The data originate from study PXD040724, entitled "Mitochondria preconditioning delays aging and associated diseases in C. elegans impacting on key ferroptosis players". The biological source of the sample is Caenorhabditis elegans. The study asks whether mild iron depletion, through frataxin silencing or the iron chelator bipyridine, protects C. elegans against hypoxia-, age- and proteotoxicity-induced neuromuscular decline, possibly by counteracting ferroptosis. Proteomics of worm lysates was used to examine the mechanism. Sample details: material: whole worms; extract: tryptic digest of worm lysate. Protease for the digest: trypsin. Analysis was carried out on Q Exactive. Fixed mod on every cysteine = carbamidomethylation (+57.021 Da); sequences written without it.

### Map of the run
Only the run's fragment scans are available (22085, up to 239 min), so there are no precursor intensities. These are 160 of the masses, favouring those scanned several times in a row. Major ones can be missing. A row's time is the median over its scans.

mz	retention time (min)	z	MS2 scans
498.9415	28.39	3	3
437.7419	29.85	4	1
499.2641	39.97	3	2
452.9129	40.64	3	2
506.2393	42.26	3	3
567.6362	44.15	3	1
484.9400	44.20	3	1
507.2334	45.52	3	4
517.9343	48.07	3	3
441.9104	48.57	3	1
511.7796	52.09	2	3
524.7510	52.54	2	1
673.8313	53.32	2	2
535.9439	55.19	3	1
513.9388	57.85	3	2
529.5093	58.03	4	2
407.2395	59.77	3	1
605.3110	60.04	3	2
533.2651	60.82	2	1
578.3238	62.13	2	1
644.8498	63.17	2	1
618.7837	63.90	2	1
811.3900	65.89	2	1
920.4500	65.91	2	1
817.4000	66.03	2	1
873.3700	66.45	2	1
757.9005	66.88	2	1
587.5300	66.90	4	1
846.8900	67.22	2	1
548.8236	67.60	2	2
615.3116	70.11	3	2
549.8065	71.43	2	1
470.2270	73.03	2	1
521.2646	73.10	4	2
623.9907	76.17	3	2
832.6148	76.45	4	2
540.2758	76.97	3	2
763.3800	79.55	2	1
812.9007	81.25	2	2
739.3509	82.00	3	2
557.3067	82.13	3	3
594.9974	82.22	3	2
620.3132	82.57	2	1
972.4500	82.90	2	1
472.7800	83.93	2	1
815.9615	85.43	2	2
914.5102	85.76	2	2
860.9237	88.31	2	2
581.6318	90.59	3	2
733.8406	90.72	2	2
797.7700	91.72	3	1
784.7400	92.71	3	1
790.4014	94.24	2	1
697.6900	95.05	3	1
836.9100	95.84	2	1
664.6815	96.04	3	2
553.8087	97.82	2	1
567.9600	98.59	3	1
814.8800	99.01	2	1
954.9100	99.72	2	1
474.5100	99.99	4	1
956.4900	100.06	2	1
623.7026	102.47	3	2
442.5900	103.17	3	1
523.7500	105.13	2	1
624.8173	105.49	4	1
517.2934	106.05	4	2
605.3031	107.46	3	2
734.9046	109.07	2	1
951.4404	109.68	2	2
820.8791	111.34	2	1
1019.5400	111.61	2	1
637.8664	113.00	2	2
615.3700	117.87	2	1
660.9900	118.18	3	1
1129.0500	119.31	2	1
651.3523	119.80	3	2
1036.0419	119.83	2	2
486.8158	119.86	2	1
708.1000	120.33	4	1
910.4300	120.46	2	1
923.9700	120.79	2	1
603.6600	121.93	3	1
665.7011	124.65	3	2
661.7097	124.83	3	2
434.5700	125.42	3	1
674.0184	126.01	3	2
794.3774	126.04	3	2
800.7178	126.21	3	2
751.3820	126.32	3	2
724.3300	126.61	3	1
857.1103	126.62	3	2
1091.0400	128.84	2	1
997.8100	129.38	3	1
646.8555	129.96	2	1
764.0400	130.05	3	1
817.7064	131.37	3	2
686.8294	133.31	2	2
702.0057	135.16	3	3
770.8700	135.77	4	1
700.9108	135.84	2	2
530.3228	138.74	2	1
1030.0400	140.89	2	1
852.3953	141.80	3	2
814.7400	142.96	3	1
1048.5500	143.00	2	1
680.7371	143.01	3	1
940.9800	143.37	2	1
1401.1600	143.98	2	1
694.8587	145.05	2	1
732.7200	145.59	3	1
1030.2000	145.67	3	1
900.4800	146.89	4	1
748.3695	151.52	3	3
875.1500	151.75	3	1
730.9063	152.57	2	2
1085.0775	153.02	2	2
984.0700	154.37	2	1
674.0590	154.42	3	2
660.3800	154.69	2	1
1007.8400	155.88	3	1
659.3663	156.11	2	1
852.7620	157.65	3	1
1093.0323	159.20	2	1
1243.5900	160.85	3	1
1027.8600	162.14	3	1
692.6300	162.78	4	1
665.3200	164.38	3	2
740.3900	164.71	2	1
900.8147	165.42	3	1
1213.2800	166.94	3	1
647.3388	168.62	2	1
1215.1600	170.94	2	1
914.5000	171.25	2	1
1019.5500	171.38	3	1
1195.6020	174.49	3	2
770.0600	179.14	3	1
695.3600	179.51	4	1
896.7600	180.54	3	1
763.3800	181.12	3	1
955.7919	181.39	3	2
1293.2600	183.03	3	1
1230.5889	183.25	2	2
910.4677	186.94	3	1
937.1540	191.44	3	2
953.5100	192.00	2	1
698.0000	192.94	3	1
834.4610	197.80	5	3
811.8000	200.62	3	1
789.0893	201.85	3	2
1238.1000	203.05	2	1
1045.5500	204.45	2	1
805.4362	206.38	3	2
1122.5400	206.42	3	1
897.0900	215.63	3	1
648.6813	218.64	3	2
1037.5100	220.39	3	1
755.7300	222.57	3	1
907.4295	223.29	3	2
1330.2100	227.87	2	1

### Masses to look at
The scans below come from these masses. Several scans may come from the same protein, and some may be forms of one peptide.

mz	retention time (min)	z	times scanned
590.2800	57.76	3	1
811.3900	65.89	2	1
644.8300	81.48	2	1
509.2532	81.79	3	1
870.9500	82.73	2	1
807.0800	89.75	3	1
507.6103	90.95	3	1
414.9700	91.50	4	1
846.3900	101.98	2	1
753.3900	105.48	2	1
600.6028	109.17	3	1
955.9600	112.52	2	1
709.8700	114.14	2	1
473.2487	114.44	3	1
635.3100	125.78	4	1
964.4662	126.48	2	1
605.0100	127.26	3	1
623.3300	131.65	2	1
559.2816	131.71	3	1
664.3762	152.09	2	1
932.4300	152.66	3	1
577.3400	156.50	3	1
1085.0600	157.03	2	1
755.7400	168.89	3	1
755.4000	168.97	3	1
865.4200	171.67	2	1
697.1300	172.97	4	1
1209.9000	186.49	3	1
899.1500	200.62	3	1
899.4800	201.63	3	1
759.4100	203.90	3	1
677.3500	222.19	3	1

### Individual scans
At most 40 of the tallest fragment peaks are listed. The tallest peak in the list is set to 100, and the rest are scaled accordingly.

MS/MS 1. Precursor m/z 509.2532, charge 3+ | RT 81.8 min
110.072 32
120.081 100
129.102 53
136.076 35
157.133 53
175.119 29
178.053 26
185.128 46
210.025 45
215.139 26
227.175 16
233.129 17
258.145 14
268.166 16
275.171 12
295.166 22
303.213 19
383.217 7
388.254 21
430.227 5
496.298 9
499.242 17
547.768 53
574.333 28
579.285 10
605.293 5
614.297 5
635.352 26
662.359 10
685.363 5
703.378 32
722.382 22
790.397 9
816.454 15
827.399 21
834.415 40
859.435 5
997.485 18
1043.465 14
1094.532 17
Peak annotations: 175.119 y_1, 303.213 y_2, 662.359 y_5, 834.415 y_7, 997.485 y_8, 499.242 y_8^2, 1094.532 y_9, 547.768 y_9^2, 120.081 immonium F, 136.076 immonium Y
Shortlist:
1) LGFNPYGDMVEKR (confident)
Protein: Elongation factor Tu, mitochondrial (tufm-1, G5ECM6)

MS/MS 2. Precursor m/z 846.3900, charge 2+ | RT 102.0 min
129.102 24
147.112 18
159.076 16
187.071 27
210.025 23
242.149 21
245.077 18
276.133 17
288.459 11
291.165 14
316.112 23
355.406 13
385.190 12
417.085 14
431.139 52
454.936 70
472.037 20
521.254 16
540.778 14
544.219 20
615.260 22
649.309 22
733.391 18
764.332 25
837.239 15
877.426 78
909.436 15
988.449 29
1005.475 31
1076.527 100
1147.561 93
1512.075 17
Peak annotations: none made
Shortlist: unassigned

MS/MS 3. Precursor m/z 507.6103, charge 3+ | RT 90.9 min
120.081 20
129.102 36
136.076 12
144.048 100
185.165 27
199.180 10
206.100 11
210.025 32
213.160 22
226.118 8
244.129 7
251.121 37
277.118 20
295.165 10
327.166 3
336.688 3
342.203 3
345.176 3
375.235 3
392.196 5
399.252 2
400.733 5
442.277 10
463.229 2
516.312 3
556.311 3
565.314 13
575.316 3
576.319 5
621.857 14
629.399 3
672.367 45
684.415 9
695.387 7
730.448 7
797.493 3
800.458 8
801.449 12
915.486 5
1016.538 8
Peak annotations: 375.235 y_3, 575.316 y_5, 672.367 y_6, 336.688 y_6^2, 800.458 y_7, 400.733 y_7^2, 915.486 y_8, 1016.538 y_9, 565.314 y_10^2, 621.857 y_11^2, 695.387 y_12^2, 392.196 b_3, 244.129 y_4-NH3^2, 556.311 y_10-H2O^2, 251.121 a_2, 327.166 TDK-H2O internal, 345.176 TDK internal, 120.081 immonium F
Shortlist:
1) MFLLTDKPAEISR (confident)
Protein: Probable prefoldin subunit 1 (pfd-1, Q17827)

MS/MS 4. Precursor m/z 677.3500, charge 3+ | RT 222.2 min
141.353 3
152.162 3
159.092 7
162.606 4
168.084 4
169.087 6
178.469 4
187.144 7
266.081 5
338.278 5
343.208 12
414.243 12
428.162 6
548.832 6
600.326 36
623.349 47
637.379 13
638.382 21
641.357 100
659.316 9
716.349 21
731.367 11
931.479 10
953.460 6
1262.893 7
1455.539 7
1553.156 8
Peak annotations: none made
Shortlist: no peptide assigned

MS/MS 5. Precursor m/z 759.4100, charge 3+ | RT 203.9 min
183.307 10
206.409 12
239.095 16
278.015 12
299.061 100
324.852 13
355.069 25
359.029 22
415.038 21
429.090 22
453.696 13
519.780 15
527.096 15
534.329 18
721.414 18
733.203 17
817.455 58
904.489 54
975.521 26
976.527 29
Peak annotations: 534.329 y_4, 817.455 y_7, 904.489 y_8, 975.521 y_9, 976.527 y_9 M+1
Shortlist:
1) LSGADALQSVFLVASPADVFLR (possible)
Protein: Protein patched homolog 1 (ptc-1, Q09614), if the peptide is right

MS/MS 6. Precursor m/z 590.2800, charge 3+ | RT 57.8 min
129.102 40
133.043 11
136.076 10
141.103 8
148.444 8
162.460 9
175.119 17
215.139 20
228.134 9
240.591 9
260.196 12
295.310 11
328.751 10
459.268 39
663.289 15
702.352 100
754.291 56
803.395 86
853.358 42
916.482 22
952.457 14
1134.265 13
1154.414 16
Peak annotations: 175.119 y_1, 459.268 y_4, 702.352 y_7, 803.395 y_8, 916.482 y_9, 754.291 b_6, 853.358 b_7, 215.139 LT internal, 228.134 QV internal, 133.043 immonium C(cam)
Shortlist:
1) NHQVDCVLTGADNVAR (probable)
Protein: Methylthioribose-1-phosphate isomerase (C01G10.9, Q93169)

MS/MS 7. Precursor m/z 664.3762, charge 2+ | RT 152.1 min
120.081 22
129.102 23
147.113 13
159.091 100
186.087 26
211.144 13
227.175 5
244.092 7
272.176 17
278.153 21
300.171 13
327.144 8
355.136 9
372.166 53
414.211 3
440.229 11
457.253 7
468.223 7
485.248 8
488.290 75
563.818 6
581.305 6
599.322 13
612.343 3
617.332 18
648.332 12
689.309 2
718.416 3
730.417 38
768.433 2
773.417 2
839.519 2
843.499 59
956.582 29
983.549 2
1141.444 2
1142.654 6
Peak annotations: 147.113 y_1, 278.153 y_2, 488.290 y_4, 617.332 y_5, 730.417 y_6, 843.499 y_7, 956.582 y_8, 1142.654 y_9, 186.087 b_2, 372.166 b_3, 485.248 b_4, 129.102 y_1-H2O, 599.322 y_5-H2O, 355.136 b_3-NH3, 468.223 b_4-NH3, 581.305 b_5-NH3, 457.253 a_4, 211.144 PI internal, 227.175 LL internal, 272.176 WL-CO internal, 300.171 WL internal, 414.211 NWL internal, 159.091 immonium W
Shortlist:
1) ANWLLLEPIMK (confident)
Protein: Elongation factor G, mitochondrial (gfm-1, Q9XV52)

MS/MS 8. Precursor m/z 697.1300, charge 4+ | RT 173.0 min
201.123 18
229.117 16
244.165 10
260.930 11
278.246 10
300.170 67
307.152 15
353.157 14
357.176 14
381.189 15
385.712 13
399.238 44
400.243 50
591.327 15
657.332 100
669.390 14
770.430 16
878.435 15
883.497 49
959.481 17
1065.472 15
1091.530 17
Peak annotations: 657.332 y_5, 385.712 y_6^2, 883.497 y_7, 229.117 b_2, 1091.530 b_10, 959.481 b_9-H2O, 201.123 a_2, 357.176 NLE internal
Shortlist:
1) LDSLKFDGTNLEVLDQLLLPHEFK isolated at M+1 (possible)
Protein: Methylthioribose-1-phosphate isomerase (C01G10.9, Q93169), if the peptide is right

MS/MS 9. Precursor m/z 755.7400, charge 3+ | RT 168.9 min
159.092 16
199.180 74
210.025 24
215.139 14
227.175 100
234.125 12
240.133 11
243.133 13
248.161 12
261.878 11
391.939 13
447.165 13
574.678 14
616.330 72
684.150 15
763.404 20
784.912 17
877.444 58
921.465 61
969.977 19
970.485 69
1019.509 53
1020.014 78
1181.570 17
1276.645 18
Peak annotations: 616.330 y_5, 763.404 y_6, 921.465 y_8, 969.977 y_16^2, 1019.509 y_17^2, 227.175 b_2, 199.180 a_2, 215.139 EL-CO internal, 243.133 EL internal, 159.092 immonium W, 970.485 y_16^2 M+1, 1020.014 y_17^2 M+1
Shortlist:
1) ILVWNAYQELLSAFPDKEK isolated at M+1 (possible)
2) ILVWN(+0.98)AYQELLSAFPDKEK (unlikely)
3) ILVWNAYQ(+0.98)ELLSAFPDKEK (unlikely)
Protein: Methylthioribose-1-phosphate isomerase (C01G10.9, Q93169)

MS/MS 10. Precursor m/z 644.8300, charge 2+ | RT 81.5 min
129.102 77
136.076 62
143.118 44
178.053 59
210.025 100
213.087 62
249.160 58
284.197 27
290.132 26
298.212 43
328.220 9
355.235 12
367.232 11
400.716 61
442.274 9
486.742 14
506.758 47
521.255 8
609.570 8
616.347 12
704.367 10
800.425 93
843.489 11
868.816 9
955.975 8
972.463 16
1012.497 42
Peak annotations: 616.347 y_5, 800.425 y_7, 400.716 y_7^2, 1012.497 y_9, 506.758 y_9^2, 249.160 a_2, 136.076 immonium Y
Shortlist:
1) YLPDPSEVVNR (probable)
Protein: Elongation factor G, mitochondrial (gfm-1, Q9XV52)

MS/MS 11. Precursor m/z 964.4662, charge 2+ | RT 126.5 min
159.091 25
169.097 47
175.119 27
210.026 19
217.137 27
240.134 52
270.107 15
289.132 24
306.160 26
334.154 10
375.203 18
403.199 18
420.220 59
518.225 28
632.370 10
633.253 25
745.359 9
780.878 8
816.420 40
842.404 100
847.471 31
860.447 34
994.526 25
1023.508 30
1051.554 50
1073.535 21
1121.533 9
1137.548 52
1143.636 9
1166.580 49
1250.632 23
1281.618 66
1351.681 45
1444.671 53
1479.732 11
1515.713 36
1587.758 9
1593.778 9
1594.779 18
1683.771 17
Peak annotations: 175.119 y_1, 420.220 y_4, 632.370 y_6, 847.471 y_8, 994.526 y_9, 1051.554 y_10, 1166.580 y_11, 1281.618 y_12, 1444.671 y_13, 1515.713 y_14, 1683.771 y_16, 842.404 y_16^2, 403.199 y_4-NH3, 217.137 a_2, 169.097 PA internal, 240.134 PAA internal, 518.225 PAAYD internal, 633.253 PAAYDD internal
Shortlist:
1) LMPAAYDDGFNTLVSASR (confident)
Protein: Peroxidase skpo-1 (skpo-1, Q20616)
Likely interfering peptide: WFNGATLNYTENVIER/2 at m/z 963.97, with 334.154 b_2, 860.447 y_7, 1023.508 y_8, 1137.548 y_9, 1250.632 y_10, 1351.681 y_11, 1593.778 y_14

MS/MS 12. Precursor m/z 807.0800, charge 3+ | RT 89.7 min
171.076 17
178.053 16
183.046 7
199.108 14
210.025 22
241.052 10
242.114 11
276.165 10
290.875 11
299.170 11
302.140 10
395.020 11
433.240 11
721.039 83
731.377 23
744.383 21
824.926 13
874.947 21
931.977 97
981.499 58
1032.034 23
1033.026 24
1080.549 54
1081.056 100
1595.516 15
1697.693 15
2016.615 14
Peak annotations: 276.165 y_2, 731.377 y_13^2, 874.947 y_16^2, 931.977 y_17^2, 981.499 y_18^2, 1032.034 y_19^2, 1080.549 y_20^2, 744.383 y_21^3, 171.076 b_2-H2O, 242.114 b_3-H2O, 199.108 PT internal, 1081.056 y_20^2 M+1
Shortlist:
1) STAPTVNTSVGNESGRLPFVETR (probable)
Protein: RNA helicase (ddx-19, Q22308)

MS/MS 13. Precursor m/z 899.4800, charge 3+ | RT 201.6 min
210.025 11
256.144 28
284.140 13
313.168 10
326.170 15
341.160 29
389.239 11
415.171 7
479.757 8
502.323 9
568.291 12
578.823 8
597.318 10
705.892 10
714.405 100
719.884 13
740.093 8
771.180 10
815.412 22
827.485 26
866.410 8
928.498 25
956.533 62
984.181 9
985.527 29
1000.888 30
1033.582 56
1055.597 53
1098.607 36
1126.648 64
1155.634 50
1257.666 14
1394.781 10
Peak annotations: 389.239 y_3, 502.323 y_4, 714.405 y_6, 827.485 y_7, 956.533 y_8, 1055.597 y_9, 1126.648 y_10, 1257.666 y_11, 597.318 b_6, 815.412 b_8, 928.498 b_9, 985.527 b_10, 1098.607 b_11, 1155.634 b_12, 719.884 b_14^2, 256.144 PW-CO internal, 284.140 PW internal, 326.170 IPD internal, 341.160 GPW internal
Shortlist:
1) FGIAHAFALGLGPWMAVEIPDLIEK isolated at M+1 (confident)
Protein: Ubiquitin-fold modifier-conjugating enzyme 1 (ufc-1, Q03598)

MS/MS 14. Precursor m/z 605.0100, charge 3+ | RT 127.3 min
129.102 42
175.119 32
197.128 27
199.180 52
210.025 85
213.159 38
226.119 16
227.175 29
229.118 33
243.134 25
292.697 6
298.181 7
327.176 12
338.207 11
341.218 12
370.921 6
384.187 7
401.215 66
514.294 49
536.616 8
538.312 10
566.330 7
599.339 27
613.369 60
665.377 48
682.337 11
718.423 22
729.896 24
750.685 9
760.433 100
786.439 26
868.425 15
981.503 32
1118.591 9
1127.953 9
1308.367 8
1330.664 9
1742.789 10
Peak annotations: 175.119 y_1, 401.215 y_3, 514.294 y_4, 613.369 y_5, 760.433 y_6, 665.377 y_11^2, 729.896 y_12^2, 786.439 y_13^2, 384.187 y_3-NH3, 298.181 y_5-H2O^2, 338.207 b_3-NH3, 599.339 precursor-NH3^3, 199.180 LL-CO internal, 213.159 VL internal, 227.175 LL internal, 229.118 EV internal, 243.134 LE internal
Shortlist:
1) QLLEVLDNKFVIPER (confident)
Protein: Elongation factor Tu, mitochondrial (tufm-1, G5ECM6)

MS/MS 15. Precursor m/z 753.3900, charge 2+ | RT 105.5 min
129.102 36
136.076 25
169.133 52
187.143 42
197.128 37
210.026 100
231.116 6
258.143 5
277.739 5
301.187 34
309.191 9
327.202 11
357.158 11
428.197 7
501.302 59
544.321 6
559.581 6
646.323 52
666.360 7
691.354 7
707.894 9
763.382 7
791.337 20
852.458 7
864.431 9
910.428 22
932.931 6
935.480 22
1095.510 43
Peak annotations: 501.302 y_5, 935.480 y_9, 1095.510 y_10, 646.323 y_12^2, 129.102 y_1-H2O, 197.128 b_2-H2O, 187.143 a_2, 258.143 SGL internal, 357.158 PVC internal, 428.197 PVCA internal
Shortlist:
1) TIPVCATFDPSGLK (probable)
Protein: peptidylprolyl isomerase (cyn-15, Q9U1Q3)

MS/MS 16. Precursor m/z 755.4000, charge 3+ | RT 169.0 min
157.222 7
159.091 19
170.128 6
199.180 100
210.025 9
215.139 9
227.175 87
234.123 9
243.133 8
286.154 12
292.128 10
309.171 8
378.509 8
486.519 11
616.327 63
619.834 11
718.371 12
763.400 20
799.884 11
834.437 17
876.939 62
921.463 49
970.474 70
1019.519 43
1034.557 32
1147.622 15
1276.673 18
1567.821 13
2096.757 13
Peak annotations: 616.327 y_5, 763.400 y_6, 834.437 y_7, 921.463 y_8, 1034.557 y_9, 1147.622 y_10, 1276.673 y_11, 1567.821 y_13, 876.939 y_15^2, 1019.519 y_17^2, 227.175 b_2, 199.180 a_2, 215.139 EL-CO internal, 243.133 EL internal, 286.154 VW internal, 292.128 YQ internal, 159.091 immonium W
Shortlist:
1) ILVWNAYQELLSAFPDKEK (confident)
Protein: Methylthioribose-1-phosphate isomerase (C01G10.9, Q93169)

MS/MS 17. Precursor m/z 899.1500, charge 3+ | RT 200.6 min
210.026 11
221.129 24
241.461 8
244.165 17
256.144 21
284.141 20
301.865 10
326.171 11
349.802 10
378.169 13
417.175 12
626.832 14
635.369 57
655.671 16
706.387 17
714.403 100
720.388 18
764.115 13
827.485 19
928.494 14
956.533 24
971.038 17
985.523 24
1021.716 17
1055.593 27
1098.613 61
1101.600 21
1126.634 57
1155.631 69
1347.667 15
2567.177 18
Peak annotations: 714.403 y_6, 827.485 y_7, 956.533 y_8, 1055.593 y_9, 1126.634 y_10, 928.494 b_9, 985.523 b_10, 1098.613 b_11, 1155.631 b_12, 256.144 PW-CO internal, 284.141 PW internal, 326.171 IPD internal
Shortlist:
1) FGIAHAFALGLGPWMAVEIPDLIEK (probable)
Protein: Ubiquitin-fold modifier-conjugating enzyme 1 (ufc-1, Q03598)

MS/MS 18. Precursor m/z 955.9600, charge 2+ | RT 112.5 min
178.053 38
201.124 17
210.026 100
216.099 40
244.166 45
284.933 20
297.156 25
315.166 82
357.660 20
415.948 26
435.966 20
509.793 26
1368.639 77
Peak annotations: 244.166 y_2, 1368.639 y_12, 216.099 b_2, 315.166 b_3, 297.156 b_3-H2O, 201.124 TV internal
Shortlist:
1) NTVVEFSDETFGNNIPK (probable)
Protein: Elongation factor G, mitochondrial (gfm-1, Q9XV52)

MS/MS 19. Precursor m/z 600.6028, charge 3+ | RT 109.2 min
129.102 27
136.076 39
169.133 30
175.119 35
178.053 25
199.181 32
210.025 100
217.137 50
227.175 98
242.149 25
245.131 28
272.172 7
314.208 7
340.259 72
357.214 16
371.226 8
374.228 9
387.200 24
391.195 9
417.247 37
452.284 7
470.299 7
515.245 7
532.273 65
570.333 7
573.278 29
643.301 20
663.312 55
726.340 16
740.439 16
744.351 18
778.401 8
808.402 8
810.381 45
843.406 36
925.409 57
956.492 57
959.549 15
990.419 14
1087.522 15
Peak annotations: 175.119 y_1, 417.247 y_3, 532.273 y_4, 663.312 y_5, 810.381 y_6, 925.409 y_7, 515.245 b_5, 643.301 b_7, 744.351 b_8, 990.419 b_10, 726.340 b_8-H2O
Shortlist:
1) GKDDVGATMDFMDLER (confident)
Protein: Elongation factor G, mitochondrial (gfm-1, Q9XV52)

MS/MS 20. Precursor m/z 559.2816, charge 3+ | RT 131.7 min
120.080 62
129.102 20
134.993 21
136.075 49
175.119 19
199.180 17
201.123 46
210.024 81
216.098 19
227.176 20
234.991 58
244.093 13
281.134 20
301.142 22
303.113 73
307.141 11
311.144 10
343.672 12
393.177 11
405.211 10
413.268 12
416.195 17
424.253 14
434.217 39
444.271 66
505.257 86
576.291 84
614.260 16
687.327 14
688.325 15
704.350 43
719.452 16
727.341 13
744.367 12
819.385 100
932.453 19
Peak annotations: 175.119 y_1, 434.217 y_3, 505.257 y_4, 576.291 y_5, 704.350 y_6, 819.385 y_7, 932.453 y_8, 303.113 b_3, 416.195 b_4, 744.367 b_7, 687.327 y_6-NH3, 614.260 b_6-NH3, 727.341 b_7-NH3, 199.180 IL-CO internal, 201.123 IS internal, 216.098 SQ internal, 227.176 IL internal, 244.093 DQ internal
Shortlist:
1) NGMISQILDQAAMQR (confident)
Protein: Uncharacterized protein D2005.3 (D2005.3, Q93408)

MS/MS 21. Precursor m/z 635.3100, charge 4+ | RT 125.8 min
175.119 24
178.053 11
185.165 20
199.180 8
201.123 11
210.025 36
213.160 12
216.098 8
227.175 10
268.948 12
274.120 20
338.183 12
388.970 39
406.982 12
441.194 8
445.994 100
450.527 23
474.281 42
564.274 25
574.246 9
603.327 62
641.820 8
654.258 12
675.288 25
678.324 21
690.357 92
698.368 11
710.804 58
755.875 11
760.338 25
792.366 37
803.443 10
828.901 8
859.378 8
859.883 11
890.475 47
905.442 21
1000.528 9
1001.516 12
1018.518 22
Peak annotations: none made
Shortlist: not identified

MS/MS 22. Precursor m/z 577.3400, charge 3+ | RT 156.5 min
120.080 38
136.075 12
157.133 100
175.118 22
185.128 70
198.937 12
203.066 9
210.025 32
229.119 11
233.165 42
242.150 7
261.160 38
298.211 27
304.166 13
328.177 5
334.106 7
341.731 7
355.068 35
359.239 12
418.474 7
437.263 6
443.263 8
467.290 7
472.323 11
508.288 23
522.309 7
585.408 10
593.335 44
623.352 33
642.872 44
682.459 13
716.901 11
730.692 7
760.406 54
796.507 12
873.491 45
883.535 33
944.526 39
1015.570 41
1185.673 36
Peak annotations: 175.118 y_1, 522.309 y_4, 623.352 y_5, 760.406 y_6, 873.491 y_7, 944.526 y_8, 1015.570 y_9, 508.288 y_9^2, 1185.673 y_11, 593.335 y_11^2, 642.872 y_12^2, 185.128 b_2, 298.211 b_3, 157.133 a_2, 233.165 LF-CO internal, 242.150 GLA internal, 261.160 LF internal, 304.166 FVG internal, 120.080 immonium F
Shortlist:
1) AILFVGLAALHTSFLR isolated at M+1 (confident)
Protein: Peroxidase skpo-1 (skpo-1, Q20616)

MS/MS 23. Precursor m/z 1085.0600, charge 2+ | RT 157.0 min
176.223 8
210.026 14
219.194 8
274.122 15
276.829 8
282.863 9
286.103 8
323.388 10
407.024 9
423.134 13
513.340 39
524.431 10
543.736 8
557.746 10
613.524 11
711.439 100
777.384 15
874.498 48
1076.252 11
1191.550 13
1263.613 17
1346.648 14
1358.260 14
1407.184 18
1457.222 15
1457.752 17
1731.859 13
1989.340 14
Peak annotations: 513.340 y_5, 711.439 y_7, 874.498 y_8, 274.122 b_2, 423.134 CFD internal
Shortlist:
1) ICFDQSGNFLLYPTPIGVK (possible)
Protein: peptidylprolyl isomerase (cyn-15, Q9U1Q3), if the peptide is right

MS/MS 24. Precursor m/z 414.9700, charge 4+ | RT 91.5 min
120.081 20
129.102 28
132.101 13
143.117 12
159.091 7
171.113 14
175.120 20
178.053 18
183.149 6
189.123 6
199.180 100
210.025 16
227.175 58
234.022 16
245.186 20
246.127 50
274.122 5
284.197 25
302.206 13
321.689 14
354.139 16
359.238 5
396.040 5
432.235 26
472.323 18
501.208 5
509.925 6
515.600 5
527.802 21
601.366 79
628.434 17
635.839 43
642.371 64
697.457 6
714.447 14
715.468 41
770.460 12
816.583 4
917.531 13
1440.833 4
Peak annotations: 175.120 y_1, 432.235 y_3, 642.371 y_5, 321.689 y_5^2, 770.460 y_6, 917.531 y_7, 527.802 y_8^2, 635.839 y_10^2, 274.122 b_2, 246.127 a_2, 354.139 SEH internal, 501.208 SEHF internal, 120.081 immonium F, 159.091 immonium W
Shortlist:
1) ICLSEHFKPLWAR (confident)
Protein: Ubiquitin-fold modifier-conjugating enzyme 1 (ufc-1, Q03598)

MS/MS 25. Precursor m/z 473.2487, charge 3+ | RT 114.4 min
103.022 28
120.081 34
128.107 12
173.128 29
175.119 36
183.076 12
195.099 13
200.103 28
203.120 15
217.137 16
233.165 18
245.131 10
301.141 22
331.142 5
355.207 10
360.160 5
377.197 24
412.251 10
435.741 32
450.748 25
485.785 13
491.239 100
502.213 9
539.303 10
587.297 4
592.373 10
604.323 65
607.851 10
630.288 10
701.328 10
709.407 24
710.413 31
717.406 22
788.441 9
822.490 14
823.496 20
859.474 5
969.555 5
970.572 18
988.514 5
Peak annotations: 175.119 y_1, 377.197 y_3, 491.239 y_4, 604.323 y_5, 717.406 y_6, 788.441 y_7, 859.474 y_8, 988.514 y_9, 200.103 b_2, 331.142 b_3, 630.288 b_6, 701.328 b_7, 587.297 y_5-NH3, 183.076 b_2-NH3, 360.160 MVE internal
Shortlist:
1) AQMVEAALINMAR (confident)
Protein: Uncharacterized protein D2005.3 (D2005.3, Q93408)

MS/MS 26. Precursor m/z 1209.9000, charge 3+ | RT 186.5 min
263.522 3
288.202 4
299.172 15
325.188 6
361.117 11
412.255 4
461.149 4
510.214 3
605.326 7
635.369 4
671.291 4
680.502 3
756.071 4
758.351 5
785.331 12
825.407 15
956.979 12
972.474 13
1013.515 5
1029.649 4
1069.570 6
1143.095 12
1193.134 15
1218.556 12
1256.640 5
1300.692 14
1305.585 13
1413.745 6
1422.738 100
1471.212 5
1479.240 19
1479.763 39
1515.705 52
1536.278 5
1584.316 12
Peak annotations: 288.202 y_2, 605.326 y_5, 825.407 y_7, 972.474 y_8, 1218.556 y_10, 1305.585 y_11, 1515.705 y_13, 758.351 y_13^2, 299.172 b_3, 412.255 b_4, 361.117 CEA internal
Shortlist:
1) NALITTTDSTEGYATVICEAPLSDMFGYTSELR isolated at M+1 (probable)
Protein: Elongation factor G, mitochondrial (gfm-1, Q9XV52)

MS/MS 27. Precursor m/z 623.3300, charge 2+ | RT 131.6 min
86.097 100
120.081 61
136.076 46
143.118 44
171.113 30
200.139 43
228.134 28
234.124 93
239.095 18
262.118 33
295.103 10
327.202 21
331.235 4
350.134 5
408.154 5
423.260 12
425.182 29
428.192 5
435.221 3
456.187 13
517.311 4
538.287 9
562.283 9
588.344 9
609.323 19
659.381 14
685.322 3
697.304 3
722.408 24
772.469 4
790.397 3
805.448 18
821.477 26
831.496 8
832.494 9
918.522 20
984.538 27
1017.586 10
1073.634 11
Peak annotations: 423.260 y_3, 538.287 y_4, 609.323 y_5, 722.408 y_6, 821.477 y_7, 984.538 y_8, 262.118 b_2, 425.182 b_3, 408.154 b_3-NH3, 234.124 a_2, 350.134 ADY internal, 86.097 immonium L/I, 120.081 immonium F, 136.076 immonium Y
Shortlist:
1) NFYVIADYLK (confident)
Protein: Probable-ribose 5-phosphate isomerase (rpia-1, P41994)

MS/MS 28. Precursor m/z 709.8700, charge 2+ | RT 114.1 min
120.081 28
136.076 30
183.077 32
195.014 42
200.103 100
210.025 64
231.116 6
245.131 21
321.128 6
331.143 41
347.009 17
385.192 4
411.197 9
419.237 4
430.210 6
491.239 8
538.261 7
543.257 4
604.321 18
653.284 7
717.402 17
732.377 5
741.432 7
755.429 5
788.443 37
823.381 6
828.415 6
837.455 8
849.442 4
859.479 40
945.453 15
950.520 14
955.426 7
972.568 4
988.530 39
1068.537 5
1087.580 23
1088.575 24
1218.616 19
Peak annotations: 491.239 y_4, 604.321 y_5, 717.402 y_6, 788.443 y_7, 859.479 y_8, 988.530 y_9, 1087.580 y_10, 1218.616 y_11, 200.103 b_2, 331.143 b_3, 430.210 b_4, 183.077 b_2-NH3, 231.116 MV internal, 1088.575 y_10 M+1
Shortlist:
1) AQMVEAALINMAR isolated at M+1 (confident)
Protein: Uncharacterized protein D2005.3 (D2005.3, Q93408)

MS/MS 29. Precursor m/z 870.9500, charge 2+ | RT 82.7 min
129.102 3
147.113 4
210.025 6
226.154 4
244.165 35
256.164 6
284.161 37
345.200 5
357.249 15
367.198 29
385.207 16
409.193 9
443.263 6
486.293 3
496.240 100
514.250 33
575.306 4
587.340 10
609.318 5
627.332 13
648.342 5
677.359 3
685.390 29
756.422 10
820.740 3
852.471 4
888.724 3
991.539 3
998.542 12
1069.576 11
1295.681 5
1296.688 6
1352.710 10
Peak annotations: 147.113 y_1, 685.390 y_6, 756.422 y_7, 998.542 y_9, 1069.576 y_10, 1295.681 y_12, 648.342 y_12^2, 1352.710 y_13, 129.102 y_1-H2O, 852.471 y_8-NH3, 385.207 AELA internal, 1296.688 y_12 M+1
Shortlist:
1) VTSTGPEAELAPIEQAK (probable)
Protein: Probable-ribose 5-phosphate isomerase (rpia-1, P41994)

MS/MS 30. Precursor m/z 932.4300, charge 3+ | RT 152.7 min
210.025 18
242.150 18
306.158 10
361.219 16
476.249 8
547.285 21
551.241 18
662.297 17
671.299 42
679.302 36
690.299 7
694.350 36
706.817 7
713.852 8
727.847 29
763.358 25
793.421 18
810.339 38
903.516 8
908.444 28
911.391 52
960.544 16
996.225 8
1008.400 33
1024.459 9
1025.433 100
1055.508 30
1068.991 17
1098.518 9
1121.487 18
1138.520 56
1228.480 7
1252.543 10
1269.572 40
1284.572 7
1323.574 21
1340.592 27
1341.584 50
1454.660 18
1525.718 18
Peak annotations: 306.158 y_2, 551.241 y_4, 679.302 y_5, 810.339 y_6, 911.391 y_7, 1025.433 y_8, 1138.520 y_9, 1269.572 y_10, 1340.592 y_11, 242.150 b_2, 1024.459 b_10, 1341.584 b_13, 671.299 b_13^2, 1454.660 b_14, 727.847 b_14^2, 1525.718 b_15, 763.358 b_15^2, 1008.400 y_8-NH3, 1121.487 y_9-NH3, 1252.543 y_10-NH3, 1323.574 b_13-H2O, 662.297 b_13-H2O^2
Shortlist:
1) IQDGSTHAVDSTEIAMINTMQNMMR isolated at M+1 (confident)
Protein: Elongation factor G, mitochondrial (gfm-1, Q9XV52)

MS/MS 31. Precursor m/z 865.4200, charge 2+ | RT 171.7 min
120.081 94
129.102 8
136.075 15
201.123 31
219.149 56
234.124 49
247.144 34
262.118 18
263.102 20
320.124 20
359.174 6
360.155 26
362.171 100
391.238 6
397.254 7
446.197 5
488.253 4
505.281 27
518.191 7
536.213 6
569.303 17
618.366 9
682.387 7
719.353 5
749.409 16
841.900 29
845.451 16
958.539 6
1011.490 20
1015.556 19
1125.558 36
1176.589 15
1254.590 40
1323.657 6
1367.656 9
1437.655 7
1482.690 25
Peak annotations: 391.238 y_3, 505.281 y_4, 618.366 y_5, 749.409 y_6, 1011.490 y_8, 1125.558 y_9, 1254.590 y_10, 1367.656 y_11, 1482.690 y_12, 247.144 b_2, 362.171 b_3, 129.102 y_1-H2O, 488.253 y_4-NH3, 219.149 a_2, 234.124 NF-CO internal, 262.118 NF internal, 263.102 FD internal, 359.174 MIN internal, 120.081 immonium F
Shortlist:
1) VFDIENFDMINMIK isolated at M+1 (confident)
Protein: peptidylprolyl isomerase (cyn-15, Q9U1Q3)

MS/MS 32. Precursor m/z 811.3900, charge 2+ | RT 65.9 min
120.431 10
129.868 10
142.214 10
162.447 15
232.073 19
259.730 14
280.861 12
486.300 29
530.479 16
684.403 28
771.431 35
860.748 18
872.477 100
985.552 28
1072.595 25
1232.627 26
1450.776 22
Peak annotations: 486.300 y_4, 684.403 y_6, 771.431 y_7, 872.477 y_8, 985.552 y_9, 1072.595 y_10, 1232.627 y_11, 232.073 b_2
Shortlist:
1) ACGTCSLTSPTPLTR (confident)
Protein: Peroxidase skpo-1 (skpo-1, Q20616)

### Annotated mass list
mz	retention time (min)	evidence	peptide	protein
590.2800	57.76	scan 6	NHQVDCVLTGADNVAR	C01G10.9
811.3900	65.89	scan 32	ACGTCSLTSPTPLTR	skpo-1
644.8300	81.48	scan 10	YLPDPSEVVNR	gfm-1
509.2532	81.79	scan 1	LGFNPYGDMVEKR	tufm-1
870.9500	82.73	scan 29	VTSTGPEAELAPIEQAK	rpia-1
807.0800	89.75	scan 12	STAPTVNTSVGNESGRLPFVETR	ddx-19
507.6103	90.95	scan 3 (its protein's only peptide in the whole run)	MFLLTDKPAEISR	pfd-1 (rests on one peptide)
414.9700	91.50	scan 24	ICLSEHFKPLWAR	ufc-1
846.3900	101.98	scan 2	unknown	-
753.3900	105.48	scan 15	TIPVCATFDPSGLK	cyn-15
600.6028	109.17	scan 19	GKDDVGATMDFMDLER	gfm-1
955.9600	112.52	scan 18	NTVVEFSDETFGNNIPK	gfm-1
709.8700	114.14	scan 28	AQMVEAALINMAR isolated at M+1	D2005.3
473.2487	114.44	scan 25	AQMVEAALINMAR	D2005.3
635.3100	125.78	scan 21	unknown	-
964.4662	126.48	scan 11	LMPAAYDDGFNTLVSASR	skpo-1
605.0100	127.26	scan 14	QLLEVLDNKFVIPER	tufm-1
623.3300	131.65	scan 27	NFYVIADYLK	rpia-1
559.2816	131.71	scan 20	NGMISQILDQAAMQR	D2005.3
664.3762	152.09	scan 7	ANWLLLEPIMK	gfm-1
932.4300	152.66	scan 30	IQDGSTHAVDSTEIAMINTMQNMMR isolated at M+1	gfm-1
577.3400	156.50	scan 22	AILFVGLAALHTSFLR isolated at M+1	skpo-1
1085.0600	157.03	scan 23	ICFDQSGNFLLYPTPIGVK (uncertain)	cyn-15, if the peptide is right
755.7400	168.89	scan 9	ILVWNAYQELLSAFPDKEK isolated at M+1 (uncertain)	C01G10.9
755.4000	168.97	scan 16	ILVWNAYQELLSAFPDKEK	C01G10.9
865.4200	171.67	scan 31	VFDIENFDMINMIK isolated at M+1	cyn-15
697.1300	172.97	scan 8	LDSLKFDGTNLEVLDQLLLPHEFK isolated at M+1 (uncertain)	C01G10.9, if the peptide is right
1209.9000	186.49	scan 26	NALITTTDSTEGYATVICEAPLSDMFGYTSELR isolated at M+1	gfm-1
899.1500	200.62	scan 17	FGIAHAFALGLGPWMAVEIPDLIEK	ufc-1
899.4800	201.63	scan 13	FGIAHAFALGLGPWMAVEIPDLIEK isolated at M+1	ufc-1
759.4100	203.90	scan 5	LSGADALQSVFLVASPADVFLR (uncertain)	ptc-1, if the peptide is right
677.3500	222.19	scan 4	unknown	-

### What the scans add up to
- Scans 1 and 14: 2 peptides of Elongation factor Tu, mitochondrial (tufm-1, G5ECM6). These scans cover residues 233-247 and 462-474 of its 496 residues.
- Scans 6, 9 and 16: 2 peptides of Methylthioribose-1-phosphate isomerase (C01G10.9, Q93169). These scans cover residues 155-173 and 249-264 of its 366 residues. Scan 8 may belong here too.
- Scans 7, 10, 18, 19, 26 and 30: 6 peptides of Elongation factor G, mitochondrial (gfm-1, Q9XV52). These scans cover residues 79-94, 314-324, 561-577, 608-632, 638-648 and 669-701 of its 750 residues.
- Scans 11, 22 and 32: 3 peptides of Peroxidase skpo-1 (skpo-1, Q20616). These scans cover residues 52-66, 168-185 and 333-348 of its 655 residues.
- Scans 13, 17 and 24: 2 peptides of Ubiquitin-fold modifier-conjugating enzyme 1 (ufc-1, Q03598). These scans cover residues 114-126 and 131-155 of its 162 residues.
- Scans 15 and 31: 2 peptides of peptidylprolyl isomerase (cyn-15, Q9U1Q3). These scans cover residues 125-138 and 248-261 of its 629 residues. Scan 23 may belong here too.
- Scans 20, 25 and 28: 2 peptides of Uncharacterized protein D2005.3 (D2005.3, Q93408). These scans cover residues 45-59 and 71-83 of its 130 residues.
- Scans 27 and 29: 2 peptides of Probable-ribose 5-phosphate isomerase (rpia-1, P41994). These scans cover residues 2-18 and 128-137 of its 251 residues.